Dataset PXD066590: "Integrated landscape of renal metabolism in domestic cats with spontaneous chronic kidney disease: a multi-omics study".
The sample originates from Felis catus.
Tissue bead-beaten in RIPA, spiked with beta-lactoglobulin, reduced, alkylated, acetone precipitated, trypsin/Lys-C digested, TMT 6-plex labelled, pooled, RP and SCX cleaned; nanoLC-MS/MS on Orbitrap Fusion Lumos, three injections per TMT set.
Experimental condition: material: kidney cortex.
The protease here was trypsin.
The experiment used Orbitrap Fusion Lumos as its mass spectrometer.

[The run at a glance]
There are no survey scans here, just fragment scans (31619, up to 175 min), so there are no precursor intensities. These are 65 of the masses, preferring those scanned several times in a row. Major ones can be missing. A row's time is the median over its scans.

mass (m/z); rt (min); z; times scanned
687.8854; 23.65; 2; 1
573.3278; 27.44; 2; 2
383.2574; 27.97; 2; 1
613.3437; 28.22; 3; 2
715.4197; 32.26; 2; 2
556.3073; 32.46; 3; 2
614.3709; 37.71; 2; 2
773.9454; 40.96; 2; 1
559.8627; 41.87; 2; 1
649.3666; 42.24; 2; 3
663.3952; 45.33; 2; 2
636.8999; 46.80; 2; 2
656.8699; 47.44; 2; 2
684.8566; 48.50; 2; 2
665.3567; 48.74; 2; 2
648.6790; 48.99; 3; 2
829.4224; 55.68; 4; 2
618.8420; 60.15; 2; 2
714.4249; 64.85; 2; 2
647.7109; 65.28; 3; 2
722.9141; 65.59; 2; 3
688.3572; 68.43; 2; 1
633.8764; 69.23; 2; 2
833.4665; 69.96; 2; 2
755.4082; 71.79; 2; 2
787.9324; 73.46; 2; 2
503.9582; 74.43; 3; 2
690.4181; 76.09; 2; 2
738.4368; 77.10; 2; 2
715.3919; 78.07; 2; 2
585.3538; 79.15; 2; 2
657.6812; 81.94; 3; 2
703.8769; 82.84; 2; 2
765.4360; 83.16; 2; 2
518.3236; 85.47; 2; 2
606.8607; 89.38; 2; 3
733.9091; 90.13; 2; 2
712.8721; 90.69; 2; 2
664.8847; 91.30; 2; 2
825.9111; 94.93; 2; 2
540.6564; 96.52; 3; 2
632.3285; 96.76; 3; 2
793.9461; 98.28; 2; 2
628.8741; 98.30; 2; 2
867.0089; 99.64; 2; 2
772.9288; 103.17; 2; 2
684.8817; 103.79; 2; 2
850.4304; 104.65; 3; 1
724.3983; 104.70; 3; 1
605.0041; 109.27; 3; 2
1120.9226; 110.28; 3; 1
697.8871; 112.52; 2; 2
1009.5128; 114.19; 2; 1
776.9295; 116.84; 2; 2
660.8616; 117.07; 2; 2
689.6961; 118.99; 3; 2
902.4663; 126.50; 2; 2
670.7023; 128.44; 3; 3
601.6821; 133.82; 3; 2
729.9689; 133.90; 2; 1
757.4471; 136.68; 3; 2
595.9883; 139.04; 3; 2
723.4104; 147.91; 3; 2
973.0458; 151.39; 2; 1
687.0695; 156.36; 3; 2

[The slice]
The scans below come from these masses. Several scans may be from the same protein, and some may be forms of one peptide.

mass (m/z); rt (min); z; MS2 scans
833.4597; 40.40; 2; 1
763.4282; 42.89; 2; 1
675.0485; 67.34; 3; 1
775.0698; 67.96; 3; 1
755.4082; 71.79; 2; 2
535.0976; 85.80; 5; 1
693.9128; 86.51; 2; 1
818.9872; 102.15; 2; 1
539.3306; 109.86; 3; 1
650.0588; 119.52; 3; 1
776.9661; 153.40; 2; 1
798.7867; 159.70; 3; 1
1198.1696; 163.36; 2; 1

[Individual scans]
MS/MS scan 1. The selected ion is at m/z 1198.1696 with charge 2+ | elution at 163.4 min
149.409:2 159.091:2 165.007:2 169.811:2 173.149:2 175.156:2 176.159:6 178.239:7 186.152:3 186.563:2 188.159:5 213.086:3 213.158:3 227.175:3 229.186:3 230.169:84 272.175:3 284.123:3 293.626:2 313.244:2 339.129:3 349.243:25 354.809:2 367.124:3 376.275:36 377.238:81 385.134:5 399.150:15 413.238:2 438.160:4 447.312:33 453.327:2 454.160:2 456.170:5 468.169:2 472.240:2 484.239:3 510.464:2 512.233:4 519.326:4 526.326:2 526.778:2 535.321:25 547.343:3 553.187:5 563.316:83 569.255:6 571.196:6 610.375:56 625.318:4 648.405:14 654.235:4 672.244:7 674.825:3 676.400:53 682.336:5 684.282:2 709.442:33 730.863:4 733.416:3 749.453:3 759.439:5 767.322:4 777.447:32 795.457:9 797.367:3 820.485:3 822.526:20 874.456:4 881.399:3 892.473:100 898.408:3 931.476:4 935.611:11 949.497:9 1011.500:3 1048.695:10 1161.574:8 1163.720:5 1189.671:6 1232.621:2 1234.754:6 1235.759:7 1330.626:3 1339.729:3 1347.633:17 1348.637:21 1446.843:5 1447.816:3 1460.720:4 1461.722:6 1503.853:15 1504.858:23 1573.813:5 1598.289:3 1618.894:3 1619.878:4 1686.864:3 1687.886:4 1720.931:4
Fragment matches: {"376.28": "y1 +K(+229.16)", "447.31": "y2 +A", "610.38": "y3 +Y", "709.44": "y4 +V", "822.53": "y5 +L", "935.61": "y6 +L", "1048.70": "y7 +I", "1163.72": "y8 +D", "1234.75": "y9 +A", "1446.84": "y11 +PD", "1503.85": "y12 +G", "1618.89": "y13 +N(+0.98)", "377.24": "b1 +(+229.16)-F", "563.32": "b2 +W", "676.40": "b3 +I", "777.45": "b4 +T", "892.47": "b5 +N(+0.98)", "949.50": "b6 +G", "1161.57": "b8 +PD", "1232.62": "b9 +A", "1347.63": "b10 +D", "1460.72": "b11 +I", "1573.81": "b12 +L", "759.44": "b4-H2O", "874.46": "b5-H2O", "349.24": "a1", "535.32": "a2", "648.41": "a3", "749.45": "a4", "213.09": "int. PD", "213.16": "int. LV", "227.18": "int. IL", "284.12": "int. PDA", "385.13": "int. N(+0.98)GPD", "399.15": "int. PDAD", "413.24": "int. ADIL", "512.23": "int. PDADI", "625.32": "int. PDADIL", "159.09": "Imm-W", "230.17": "tag ion", "1235.76": "y9 isotope", "1348.64": "b10 isotope", "1461.72": "b11 isotope", "1504.86": "y12 isotope"}
Best match: (+229.16)-FWITN(+0.98)GPDADILLVYAK(+229.16) (99%)
Protein: Isovaleryl-CoA dehydrogenase, mitochondrial (IVD, A0ABI7Y7Z3)

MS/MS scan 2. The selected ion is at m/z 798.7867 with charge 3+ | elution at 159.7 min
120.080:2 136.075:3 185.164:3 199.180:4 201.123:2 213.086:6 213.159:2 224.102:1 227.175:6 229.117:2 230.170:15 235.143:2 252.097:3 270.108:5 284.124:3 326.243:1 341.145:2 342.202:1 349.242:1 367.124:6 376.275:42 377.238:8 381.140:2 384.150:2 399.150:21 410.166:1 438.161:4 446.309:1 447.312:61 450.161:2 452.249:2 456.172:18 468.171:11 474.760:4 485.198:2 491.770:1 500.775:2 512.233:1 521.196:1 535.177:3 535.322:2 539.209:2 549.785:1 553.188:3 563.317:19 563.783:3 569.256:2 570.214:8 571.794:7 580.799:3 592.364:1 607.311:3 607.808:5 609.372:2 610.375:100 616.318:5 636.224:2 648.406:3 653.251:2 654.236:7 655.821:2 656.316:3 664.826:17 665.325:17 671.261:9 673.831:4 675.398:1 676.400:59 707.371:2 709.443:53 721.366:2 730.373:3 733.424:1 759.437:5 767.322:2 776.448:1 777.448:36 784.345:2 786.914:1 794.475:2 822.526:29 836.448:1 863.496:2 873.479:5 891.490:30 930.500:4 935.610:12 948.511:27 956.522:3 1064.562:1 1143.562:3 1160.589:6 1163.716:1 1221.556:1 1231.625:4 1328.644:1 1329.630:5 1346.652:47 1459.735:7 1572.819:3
Compared with scan 1, this peptide measures about 0.99 Da lighter. Shared peaks include scan 1's b4, y1, y2, y3, y4, y5, y6 and y8. Moved by the same mass: scan 1's b5 to 891.49, b6 to 948.51, b8 to 1160.59, b9 to 1231.63, b10 to 1346.65.
Fragment matches: {"376.28": "y1 +K(+229.16)", "447.31": "y2 +A", "610.38": "y3 +Y", "709.44": "y4 +V", "822.53": "y5 +L", "935.61": "y6 +L", "1163.72": "y8 +DI", "675.40": "y10^2+ +DA", "377.24": "b1 +(+229.16)-F", "563.32": "b2 +W", "676.40": "b3 +I", "777.45": "b4 +T", "891.49": "b5 +N", "948.51": "b6 +G", "1160.59": "b8 +PD", "1231.63": "b9 +A", "1346.65": "b10 +D", "1459.74": "b11 +I", "1572.82": "b12 +L", "592.36": "y3-H2O", "609.37": "y9-NH3^2+", "759.44": "b4-H2O", "873.48": "b5-H2O", "930.50": "b6-H2O", "1143.56": "b8-NH3", "1328.64": "b10-H2O", "1329.63": "b10-NH3", "349.24": "a1", "535.32": "a2", "648.41": "a3", "863.50": "a5", "185.16": "int. LV-CO", "199.18": "int. IL-CO", "201.12": "int. DI-CO", "213.09": "int. PD", "213.16": "int. LV", "227.18": "int. IL", "229.12": "int. DI", "270.11": "int. GPD", "284.12": "int. PDA", "326.24": "int. LLV", "341.15": "int. GPDA", "342.20": "int. DIL", "384.15": "int. NGPD", "399.15": "int. PDAD", "512.23": "int. PDADI", "120.08": "Imm-F", "136.08": "Imm-Y", "230.17": "tag ion"}
Best match: (+229.16)-FWITNGPDADILLVYAK(+229.16) (99%)
Protein: Isovaleryl-CoA dehydrogenase, mitochondrial (IVD, A0ABI7Y7Z3)

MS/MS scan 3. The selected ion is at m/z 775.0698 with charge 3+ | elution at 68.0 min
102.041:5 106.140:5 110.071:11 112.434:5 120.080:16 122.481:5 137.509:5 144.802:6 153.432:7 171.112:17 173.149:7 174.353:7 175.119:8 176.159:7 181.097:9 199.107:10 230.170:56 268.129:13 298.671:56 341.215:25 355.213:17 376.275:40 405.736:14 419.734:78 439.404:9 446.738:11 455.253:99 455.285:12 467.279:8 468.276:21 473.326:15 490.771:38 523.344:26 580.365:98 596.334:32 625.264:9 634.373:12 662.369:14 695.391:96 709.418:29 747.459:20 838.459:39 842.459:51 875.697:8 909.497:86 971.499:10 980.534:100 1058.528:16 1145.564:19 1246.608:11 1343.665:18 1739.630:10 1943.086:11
Fragment matches: {"376.28": "y1 +K(+229.16)", "523.34": "y2 +F", "580.37": "y3 +G", "695.39": "y4 +D", "842.46": "y5 +F", "971.50": "y6 +E", "1058.53": "y7 +S", "1145.56": "y8 +S", "1246.61": "y9 +T", "1343.67": "y10 +P", "468.28": "b2 +(+229.16)-TH", "596.33": "b3 +Q", "298.67": "b3^2+", "709.42": "b4 +I", "355.21": "b4^2+", "838.46": "b5 +E", "419.73": "b5^2+", "909.50": "b6 +A", "455.25": "b6^2+", "980.53": "b7 +A", "490.77": "b7^2+", "446.74": "b6-NH3^2+", "171.11": "int. PT-CO", "181.10": "int. PT-H2O", "199.11": "int. PT", "110.07": "Imm-H", "120.08": "Imm-F", "230.17": "tag ion"}
Best match: (+229.16)-THQIEAAPTSSEFDGFK(+229.16) (99%)
Protein: Sterol carrier protein 2 (SCP2, A0ABI7ZBT2)

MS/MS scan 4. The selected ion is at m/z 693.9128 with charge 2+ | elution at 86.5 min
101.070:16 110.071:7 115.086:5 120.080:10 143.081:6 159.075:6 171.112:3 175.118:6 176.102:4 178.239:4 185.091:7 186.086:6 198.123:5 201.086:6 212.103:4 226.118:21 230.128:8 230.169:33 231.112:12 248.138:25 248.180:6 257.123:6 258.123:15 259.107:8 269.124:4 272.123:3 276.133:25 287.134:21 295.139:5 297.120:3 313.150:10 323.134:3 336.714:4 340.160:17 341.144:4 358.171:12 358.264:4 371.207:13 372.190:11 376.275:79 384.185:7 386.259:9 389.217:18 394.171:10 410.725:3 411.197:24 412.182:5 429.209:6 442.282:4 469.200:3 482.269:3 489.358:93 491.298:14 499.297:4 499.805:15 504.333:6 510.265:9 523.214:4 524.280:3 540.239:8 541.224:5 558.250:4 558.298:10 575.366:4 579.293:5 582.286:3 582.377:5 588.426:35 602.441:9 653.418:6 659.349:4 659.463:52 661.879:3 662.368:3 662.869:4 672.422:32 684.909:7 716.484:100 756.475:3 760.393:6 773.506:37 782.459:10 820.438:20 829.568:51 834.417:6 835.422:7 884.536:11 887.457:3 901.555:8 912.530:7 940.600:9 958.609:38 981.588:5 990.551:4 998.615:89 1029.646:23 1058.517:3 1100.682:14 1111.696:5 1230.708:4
Fragment matches: {"376.28": "y1 +K(+229.16)", "489.36": "y2 +L", "602.44": "y3 +L", "659.46": "y4 +G", "716.48": "y5 +G", "829.57": "y6 +L", "958.61": "y7 +E", "1029.65": "y8 +A", "1100.68": "y9 +A", "159.08": "b2 +TG", "287.13": "b3 +Q", "358.17": "b4 +A", "429.21": "b5 +A", "558.25": "b6 +E", "358.26": "y1-H2O", "940.60": "y7-H2O", "269.12": "b3-H2O", "340.16": "b4-H2O", "341.14": "b4-NH3", "411.20": "b5-H2O", "412.18": "b5-NH3", "540.24": "b6-H2O", "541.22": "b6-NH3", "684.91": "p-H2O^2+", "115.09": "int. AA-CO", "143.08": "int. AA", "171.11": "int. LG", "186.09": "int. GQ", "201.09": "int. AE", "257.12": "int. GQA", "272.12": "int. AAE", "101.07": "Imm-Q", "230.17": "tag ion"}
Best match: TGQAAELGGLLK(+229.16) (99%)
Protein: PCI domain-containing protein (PSMD11, A0ABI7XZ17)

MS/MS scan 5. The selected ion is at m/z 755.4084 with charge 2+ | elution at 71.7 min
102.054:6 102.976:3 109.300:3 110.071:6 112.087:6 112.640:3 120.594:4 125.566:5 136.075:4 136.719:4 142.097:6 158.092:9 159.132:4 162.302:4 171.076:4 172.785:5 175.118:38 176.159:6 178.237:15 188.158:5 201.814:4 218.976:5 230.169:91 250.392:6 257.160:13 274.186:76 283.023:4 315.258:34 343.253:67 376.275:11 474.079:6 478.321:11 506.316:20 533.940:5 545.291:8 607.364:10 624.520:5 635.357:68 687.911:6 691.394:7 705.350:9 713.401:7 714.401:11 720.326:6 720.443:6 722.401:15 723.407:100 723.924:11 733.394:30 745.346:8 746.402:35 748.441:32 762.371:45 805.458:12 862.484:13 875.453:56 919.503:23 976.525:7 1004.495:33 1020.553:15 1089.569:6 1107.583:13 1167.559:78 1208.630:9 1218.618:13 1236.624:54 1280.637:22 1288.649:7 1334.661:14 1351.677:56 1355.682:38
Fragment matches: {"175.12": "y1 +R", "274.19": "y2 +V", "705.35": "y7", "762.37": "y8 +G", "875.45": "y9 +I", "1004.50": "y10 +E", "1167.56": "y11 +Y", "343.25": "b1 +(+229.16)-L", "506.32": "b2 +Y", "635.36": "b3 +E", "748.44": "b4 +I", "805.46": "b5 +G", "862.48": "b6 +G", "919.50": "b7 +G", "1020.55": "b8 +T", "1107.58": "b9 +S", "1236.62": "b10 +E", "158.09": "y1-NH3", "257.16": "y2-NH3", "745.35": "y8-NH3", "1089.57": "b9-H2O", "1218.62": "b10-H2O", "315.26": "a1", "478.32": "a2", "607.36": "a3", "720.44": "a4", "1208.63": "a10", "746.40": "p-H2O^2+", "102.05": "Imm-E", "112.09": "Imm-R-NH3", "136.08": "Imm-Y", "230.17": "tag ion"}
Best match: (+229.16)-LYEIGGGTSEVR (99%)
Protein: Isovaleryl-CoA dehydrogenase, mitochondrial (IVD, A0ABI7Y7Z3)

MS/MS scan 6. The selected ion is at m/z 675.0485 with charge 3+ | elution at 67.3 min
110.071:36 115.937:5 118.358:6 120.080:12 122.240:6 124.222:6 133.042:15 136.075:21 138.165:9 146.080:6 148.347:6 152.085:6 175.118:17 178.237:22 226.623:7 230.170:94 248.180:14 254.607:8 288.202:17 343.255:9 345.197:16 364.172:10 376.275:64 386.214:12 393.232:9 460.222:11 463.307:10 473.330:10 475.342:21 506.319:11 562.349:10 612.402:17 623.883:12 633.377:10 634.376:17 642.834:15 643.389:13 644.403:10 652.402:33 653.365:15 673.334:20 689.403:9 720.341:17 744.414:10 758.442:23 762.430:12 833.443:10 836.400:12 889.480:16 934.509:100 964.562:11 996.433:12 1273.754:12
Fragment matches: {"376.28": "y1 +K(+229.16)", "633.38": "y4 +AGE", "652.40": "y8^2+", "758.44": "y10^2+ +PD", "345.20": "b1 +(+229.16)-D", "720.34": "b4 +YPD", "744.41": "y5-H2O", "136.08": "Imm-Y", "230.17": "tag ion"}
Best match: (+229.16)-DYPDLAK(+229.16)EAGEK(+229.16) (99%)
Protein: Sterol carrier protein 2 (SCP2, A0ABI7ZBT2)

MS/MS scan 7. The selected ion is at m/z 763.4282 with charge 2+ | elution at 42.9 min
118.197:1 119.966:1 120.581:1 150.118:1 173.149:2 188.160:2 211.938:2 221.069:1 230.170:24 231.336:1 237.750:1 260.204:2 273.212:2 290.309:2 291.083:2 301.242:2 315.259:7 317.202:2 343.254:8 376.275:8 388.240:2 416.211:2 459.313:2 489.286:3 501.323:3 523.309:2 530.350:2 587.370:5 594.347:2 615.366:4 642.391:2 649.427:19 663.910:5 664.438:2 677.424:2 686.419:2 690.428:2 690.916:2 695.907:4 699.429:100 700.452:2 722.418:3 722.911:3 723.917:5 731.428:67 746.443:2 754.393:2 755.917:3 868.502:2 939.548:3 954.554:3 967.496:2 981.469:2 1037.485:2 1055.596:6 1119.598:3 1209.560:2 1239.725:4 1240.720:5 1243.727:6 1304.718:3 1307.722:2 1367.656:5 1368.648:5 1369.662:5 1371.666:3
Fragment matches: {"376.28": "y1 +K(+229.16)", "523.31": "y2 +M(+15.99)", "594.35": "y3 +A", "343.25": "b1 +(+229.16)-I", "501.32": "b3 +TG", "615.37": "b4 +N", "459.31": "y2-CH4SO", "530.35": "y3-CH4SO", "700.45": "y5-CH4SO", "1119.60": "y9-CH4SO", "868.50": "b7-CH4SO", "939.55": "b8-CH4SO", "315.26": "a1", "587.37": "a4", "731.43": "p-CH4SO^2+", "230.17": "tag ion"}
Best match: (+229.16)-ITGNM(+15.99)GLAM(+15.99)K(+229.16) (90%)
Protein: Sterol carrier protein 2 (SCP2, A0ABI7ZBT2)

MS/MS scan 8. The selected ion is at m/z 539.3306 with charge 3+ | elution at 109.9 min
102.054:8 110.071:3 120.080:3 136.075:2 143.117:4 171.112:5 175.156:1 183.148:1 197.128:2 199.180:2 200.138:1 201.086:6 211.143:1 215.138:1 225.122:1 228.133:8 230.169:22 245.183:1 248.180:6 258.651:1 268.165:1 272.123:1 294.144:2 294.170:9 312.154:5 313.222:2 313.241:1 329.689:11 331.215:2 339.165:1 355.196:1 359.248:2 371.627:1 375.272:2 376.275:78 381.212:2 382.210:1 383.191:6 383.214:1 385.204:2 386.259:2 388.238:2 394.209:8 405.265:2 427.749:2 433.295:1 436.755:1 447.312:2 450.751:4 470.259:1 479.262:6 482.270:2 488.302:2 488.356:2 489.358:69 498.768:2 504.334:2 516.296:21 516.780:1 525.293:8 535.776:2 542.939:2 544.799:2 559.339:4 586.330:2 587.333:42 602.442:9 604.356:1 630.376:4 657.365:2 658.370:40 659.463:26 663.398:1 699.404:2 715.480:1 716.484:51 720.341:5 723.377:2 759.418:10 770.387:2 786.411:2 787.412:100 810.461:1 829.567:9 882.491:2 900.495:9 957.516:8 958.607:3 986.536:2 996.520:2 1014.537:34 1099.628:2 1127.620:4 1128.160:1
Against scan 4, the neutral mass is about 229.16 Da heavier. The peaks in common include that scan's y1, y2, y3, y4, y5, y6 and y7. Shifted by that mass: that scan's b2 to 388.24, b3 to 516.30, b4 to 587.33, b5 to 658.37, b6 to 787.41.
Fragment matches: {"376.28": "y1 +K(+229.16)", "489.36": "y2 +L", "245.18": "y2^2+", "602.44": "y3 +L", "659.46": "y4 +G", "716.48": "y5 +G", "829.57": "y6 +L", "958.61": "y7 +E", "331.22": "b1 +(+229.16)-T", "388.24": "b2 +G", "516.30": "b3 +Q", "587.33": "b4 +A", "658.37": "b5 +A", "787.41": "b6 +E", "900.50": "b7 +L", "957.52": "b8 +G", "1014.54": "b9 +G", "1127.62": "b10 +L", "359.25": "y1-NH3", "770.39": "b6-NH3", "882.49": "b7-H2O", "996.52": "b9-H2O", "488.30": "a3", "559.34": "a4", "630.38": "a5", "759.42": "a6", "1099.63": "a10", "143.12": "int. LG-CO", "171.11": "int. LG", "201.09": "int. AE", "228.13": "int. LGG", "272.12": "int. AAE", "385.20": "int. AAEL", "102.05": "Imm-E", "230.17": "tag ion"}
Best match: (+229.16)-TGQAAELGGLLK(+229.16) (99%)
Protein: PCI domain-containing protein (PSMD11, A0ABI7XZ17)

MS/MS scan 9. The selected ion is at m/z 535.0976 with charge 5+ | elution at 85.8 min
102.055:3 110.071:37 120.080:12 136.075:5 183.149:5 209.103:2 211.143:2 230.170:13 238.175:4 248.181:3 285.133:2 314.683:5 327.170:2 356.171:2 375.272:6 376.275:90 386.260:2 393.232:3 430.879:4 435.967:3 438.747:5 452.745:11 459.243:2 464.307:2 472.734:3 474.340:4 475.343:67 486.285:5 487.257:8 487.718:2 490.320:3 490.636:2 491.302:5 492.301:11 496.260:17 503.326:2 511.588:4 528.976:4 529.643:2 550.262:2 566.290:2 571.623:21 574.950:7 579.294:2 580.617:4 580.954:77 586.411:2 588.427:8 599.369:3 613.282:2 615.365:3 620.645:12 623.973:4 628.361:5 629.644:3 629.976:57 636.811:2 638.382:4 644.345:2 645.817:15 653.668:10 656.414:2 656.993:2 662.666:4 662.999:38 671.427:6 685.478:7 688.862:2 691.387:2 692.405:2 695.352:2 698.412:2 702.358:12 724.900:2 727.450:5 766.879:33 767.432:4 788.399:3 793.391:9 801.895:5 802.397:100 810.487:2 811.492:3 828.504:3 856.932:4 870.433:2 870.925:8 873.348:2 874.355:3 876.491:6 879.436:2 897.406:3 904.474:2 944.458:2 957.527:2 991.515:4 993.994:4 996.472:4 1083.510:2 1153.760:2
Fragment matches: {"376.28": "y1 +K(+229.16)", "475.34": "y2 +V", "238.18": "y2^2+", "588.43": "y3 +L", "685.48": "y4 +P", "638.38": "b4", "904.47": "b6 +EH", "452.75": "b6^2+", "991.52": "b7 +S", "496.26": "b7^2+", "645.82": "b10^2+ +PSD", "430.88": "b10^3+", "702.36": "b11^2+ +L", "766.88": "b12^2+ +E", "511.59": "b12^3+", "802.40": "b13^2+ +A", "870.93": "b14^2+ +H", "580.95": "b14^3+", "944.46": "b15^2+ +F", "629.98": "b15^3+", "993.99": "b16^2+ +V", "663.00": "b16^3+", "695.35": "b17^3+ +P", "487.26": "b7-H2O^2+", "579.29": "b9-H2O^2+", "636.81": "b10-H2O^2+", "793.39": "b13-H2O^2+", "876.49": "a6", "183.15": "int. PL-CO", "209.10": "int. AH", "211.14": "int. PL", "285.13": "int. HF", "356.17": "int. AHF", "613.28": "int. PSDLEA", "102.06": "Imm-E", "110.07": "Imm-H", "120.08": "Imm-F", "230.17": "tag ion"}
Best match: (+229.16)-AISHEHSPSDLEAHFVPLVK(+229.16) (99%)
Protein: Protein phosphatase 2 scaffold subunit Aalpha (PPP2R1A, A0ABI8AHM3)

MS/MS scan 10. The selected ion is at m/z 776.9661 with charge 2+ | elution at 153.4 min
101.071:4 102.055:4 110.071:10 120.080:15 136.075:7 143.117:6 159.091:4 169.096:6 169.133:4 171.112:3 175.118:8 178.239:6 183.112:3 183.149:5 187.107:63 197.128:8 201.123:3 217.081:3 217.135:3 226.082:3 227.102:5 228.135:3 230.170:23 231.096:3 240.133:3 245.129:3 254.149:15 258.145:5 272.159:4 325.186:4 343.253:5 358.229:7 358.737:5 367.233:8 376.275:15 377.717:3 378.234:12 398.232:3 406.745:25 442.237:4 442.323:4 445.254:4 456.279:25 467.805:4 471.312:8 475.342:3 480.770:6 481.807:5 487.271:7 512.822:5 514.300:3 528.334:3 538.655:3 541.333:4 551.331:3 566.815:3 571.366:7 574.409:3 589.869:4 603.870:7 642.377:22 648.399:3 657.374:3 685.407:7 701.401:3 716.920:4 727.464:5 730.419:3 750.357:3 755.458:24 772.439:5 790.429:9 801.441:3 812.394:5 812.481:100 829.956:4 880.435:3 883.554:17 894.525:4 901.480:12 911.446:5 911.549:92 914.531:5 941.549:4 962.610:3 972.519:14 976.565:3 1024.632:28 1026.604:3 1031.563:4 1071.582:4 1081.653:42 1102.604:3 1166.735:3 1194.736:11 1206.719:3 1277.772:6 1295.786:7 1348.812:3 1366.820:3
Fragment matches: {"187.11": "y2 +PA", "258.15": "y3 +A", "358.23": "b1 +(+229.16)-Q", "471.31": "b2 +L", "528.33": "b3 +G", "642.38": "b4 +N", "755.46": "b5 +L", "812.48": "b6 +G", "911.55": "b7 +V", "1024.63": "b8 +L", "1081.65": "b9 +G", "1194.74": "b10 +I", "1295.79": "b11 +T", "1366.82": "b12 +A", "169.10": "y2-H2O", "240.13": "y3-H2O", "894.53": "b7-NH3", "1277.77": "b11-H2O", "1348.81": "b12-H2O", "727.46": "a5", "883.55": "a7", "143.12": "int. LG-CO", "171.11": "int. LG", "228.14": "int. NL", "254.15": "int. GIT-H2O", "272.16": "int. GIT", "101.07": "Imm-Q", "230.17": "tag ion"}
Best match: (+229.16)-QLGNLGVLGITAPA (99%)
Protein: Isovaleryl-CoA dehydrogenase, mitochondrial (IVD, A0ABI7Y7Z3)

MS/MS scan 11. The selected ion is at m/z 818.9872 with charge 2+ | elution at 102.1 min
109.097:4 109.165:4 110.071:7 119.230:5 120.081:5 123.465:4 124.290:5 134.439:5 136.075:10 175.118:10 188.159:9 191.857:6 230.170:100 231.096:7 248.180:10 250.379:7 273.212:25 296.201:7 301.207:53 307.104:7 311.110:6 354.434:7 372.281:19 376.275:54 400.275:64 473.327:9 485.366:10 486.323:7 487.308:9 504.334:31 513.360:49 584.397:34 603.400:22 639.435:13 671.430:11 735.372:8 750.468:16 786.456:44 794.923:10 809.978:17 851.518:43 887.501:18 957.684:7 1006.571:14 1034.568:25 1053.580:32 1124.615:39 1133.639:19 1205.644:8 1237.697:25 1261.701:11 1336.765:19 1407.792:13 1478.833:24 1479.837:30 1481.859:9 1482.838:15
Fragment matches: {"376.28": "y1 +K(+229.16)", "504.33": "y2 +Q", "603.40": "y3 +V", "750.47": "y4 +F", "851.52": "y5 +T", "1053.58": "y7 +SD", "1124.62": "y8 +A", "1237.70": "y9 +L", "1336.77": "y10 +V", "301.21": "b1 +(+229.16)-A", "400.28": "b2 +V", "513.36": "b3 +L", "584.40": "b4 +A", "671.43": "b5 +S", "786.46": "b6 +D", "887.50": "b7 +T", "1034.57": "b8 +F", "1133.64": "b9 +V", "1261.70": "b10 +Q", "486.32": "y2-H2O", "487.31": "y2-NH3", "273.21": "a1", "372.28": "a2", "485.37": "a3", "1006.57": "a8", "809.98": "p-H2O^2+", "120.08": "Imm-F", "230.17": "tag ion"}
Best match: (+229.16)-AVLASDTFVQK(+229.16) (99%)
Protein: Sterol carrier protein 2 (SCP2, A0ABI7ZBT2)

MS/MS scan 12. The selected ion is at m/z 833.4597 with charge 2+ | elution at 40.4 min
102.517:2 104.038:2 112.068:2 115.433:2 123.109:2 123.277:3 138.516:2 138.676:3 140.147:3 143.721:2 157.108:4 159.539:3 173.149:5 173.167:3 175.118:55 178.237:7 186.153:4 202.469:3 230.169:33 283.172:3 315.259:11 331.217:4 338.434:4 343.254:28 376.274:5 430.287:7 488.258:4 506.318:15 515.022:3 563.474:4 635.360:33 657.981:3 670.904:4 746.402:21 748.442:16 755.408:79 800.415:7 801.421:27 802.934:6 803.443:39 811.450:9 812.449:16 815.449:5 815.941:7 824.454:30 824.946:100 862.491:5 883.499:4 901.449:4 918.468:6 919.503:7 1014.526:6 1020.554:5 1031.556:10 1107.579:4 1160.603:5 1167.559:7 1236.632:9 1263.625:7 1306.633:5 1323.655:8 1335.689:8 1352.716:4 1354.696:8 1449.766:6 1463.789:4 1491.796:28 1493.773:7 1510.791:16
Against scan 5, this peptide measures about 156.10 Da heavier. Recurring here: that scan's b3, b4, b6, b7, b8, b9, b10 and y1. Moved by the same mass: scan 5's y2 to 430.29 (y3 here), y8 to 918.47 (y9 here), y9 to 1031.56 (y10 here), y10 to 1160.60 (y11 here), y11 to 1323.66 (y12 here).
Fragment matches: {"175.12": "y1 +R", "331.22": "y2 +R", "430.29": "y3 +V", "918.47": "y9", "1031.56": "y10 +I", "1160.60": "y11 +E", "1323.66": "y12 +Y", "343.25": "b1 +(+229.16)-L", "506.32": "b2 +Y", "635.36": "b3 +E", "748.44": "b4 +I", "862.49": "b6 +GG", "919.50": "b7 +G", "1020.55": "b8 +T", "1107.58": "b9 +S", "1236.63": "b10 +E", "1335.69": "b11 +V", "1491.80": "b12 +R", "746.40": "b12^2+", "157.11": "y1-H2O", "901.45": "y9-NH3", "1014.53": "y10-NH3", "1306.63": "y12-NH3", "315.26": "a1", "824.45": "p-H2O^2+", "824.95": "p-NH3^2+", "230.17": "tag ion"}
Best match: (+229.16)-LYEIGGGTSEVRR (99%)
Protein: Isovaleryl-CoA dehydrogenase, mitochondrial (IVD, A0ABI7Y7Z3)

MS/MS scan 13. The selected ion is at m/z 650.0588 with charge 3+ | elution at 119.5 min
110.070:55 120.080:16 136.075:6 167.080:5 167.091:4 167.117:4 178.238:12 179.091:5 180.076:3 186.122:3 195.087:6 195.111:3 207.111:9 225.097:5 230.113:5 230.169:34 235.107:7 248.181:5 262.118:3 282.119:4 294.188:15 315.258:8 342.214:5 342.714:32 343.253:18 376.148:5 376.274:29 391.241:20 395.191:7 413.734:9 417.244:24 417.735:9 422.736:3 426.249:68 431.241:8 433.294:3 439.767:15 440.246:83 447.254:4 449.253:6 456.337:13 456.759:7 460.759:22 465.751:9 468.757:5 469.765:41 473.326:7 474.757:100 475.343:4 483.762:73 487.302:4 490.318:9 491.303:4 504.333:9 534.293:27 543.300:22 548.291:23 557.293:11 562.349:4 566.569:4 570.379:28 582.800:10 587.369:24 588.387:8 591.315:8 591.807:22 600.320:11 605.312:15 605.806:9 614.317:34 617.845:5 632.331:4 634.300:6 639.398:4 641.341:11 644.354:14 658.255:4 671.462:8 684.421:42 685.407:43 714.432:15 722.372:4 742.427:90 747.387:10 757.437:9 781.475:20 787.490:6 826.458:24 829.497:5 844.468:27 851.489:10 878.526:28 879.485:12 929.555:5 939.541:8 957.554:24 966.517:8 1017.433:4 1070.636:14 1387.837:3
Fragment matches: {"376.27": "y1 +K(+229.16)", "433.29": "y2 +G", "490.32": "y3 +G", "587.37": "y4 +P", "294.19": "y4^2+", "684.42": "y5 +P", "342.71": "y5^2+", "781.48": "y6 +P", "391.24": "y6^2+", "878.53": "y7 +P", "439.77": "y7^2+", "644.35": "b6", "757.44": "b7 +L", "844.47": "b8 +S", "957.55": "b9 +L", "1070.64": "b10 +L", "826.46": "b8-H2O", "939.54": "b9-H2O", "929.56": "a9", "230.11": "int. AGT", "230.17": "tag ion"}
Best match: (+229.16)-AAGTGGLSLLPPPPGGK(+229.16) (99%)
Protein: Adaptin ear-binding coat-associated protein 1 (NECAP1, A0ABI7Y0W4)

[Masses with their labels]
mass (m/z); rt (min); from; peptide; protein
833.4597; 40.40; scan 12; (+229.16)-LYEIGGGTSEVRR; IVD
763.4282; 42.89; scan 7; (+229.16)-ITGNM(+15.99)GLAM(+15.99)K(+229.16); SCP2
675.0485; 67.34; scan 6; (+229.16)-DYPDLAK(+229.16)EAGEK(+229.16); SCP2
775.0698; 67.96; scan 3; (+229.16)-THQIEAAPTSSEFDGFK(+229.16); SCP2
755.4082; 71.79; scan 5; (+229.16)-LYEIGGGTSEVR; IVD
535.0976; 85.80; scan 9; (+229.16)-AISHEHSPSDLEAHFVPLVK(+229.16); PPP2R1A
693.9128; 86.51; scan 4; TGQAAELGGLLK(+229.16); PSMD11
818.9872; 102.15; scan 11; (+229.16)-AVLASDTFVQK(+229.16); SCP2
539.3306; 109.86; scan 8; (+229.16)-TGQAAELGGLLK(+229.16); PSMD11
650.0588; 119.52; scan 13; (+229.16)-AAGTGGLSLLPPPPGGK(+229.16); NECAP1
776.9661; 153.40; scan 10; (+229.16)-QLGNLGVLGITAPA; IVD
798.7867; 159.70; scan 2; (+229.16)-FWITNGPDADILLVYAK(+229.16); IVD
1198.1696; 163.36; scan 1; (+229.16)-FWITN(+0.98)GPDADILLVYAK(+229.16); IVD

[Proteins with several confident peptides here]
- Scans 1, 2, 5, 10 and 12: 4 peptides of Isovaleryl-CoA dehydrogenase, mitochondrial (IVD, A0ABI7Y7Z3). These scans cover residues 89-102, 200-216 and 405-417 of its 429 residues.
- Scans 3, 6, 7 and 11: 4 peptides of Sterol carrier protein 2 (SCP2, A0ABI7ZBT2). These scans cover residues 48-59, 252-262, 431-447 and 540-549 of its 562 residues.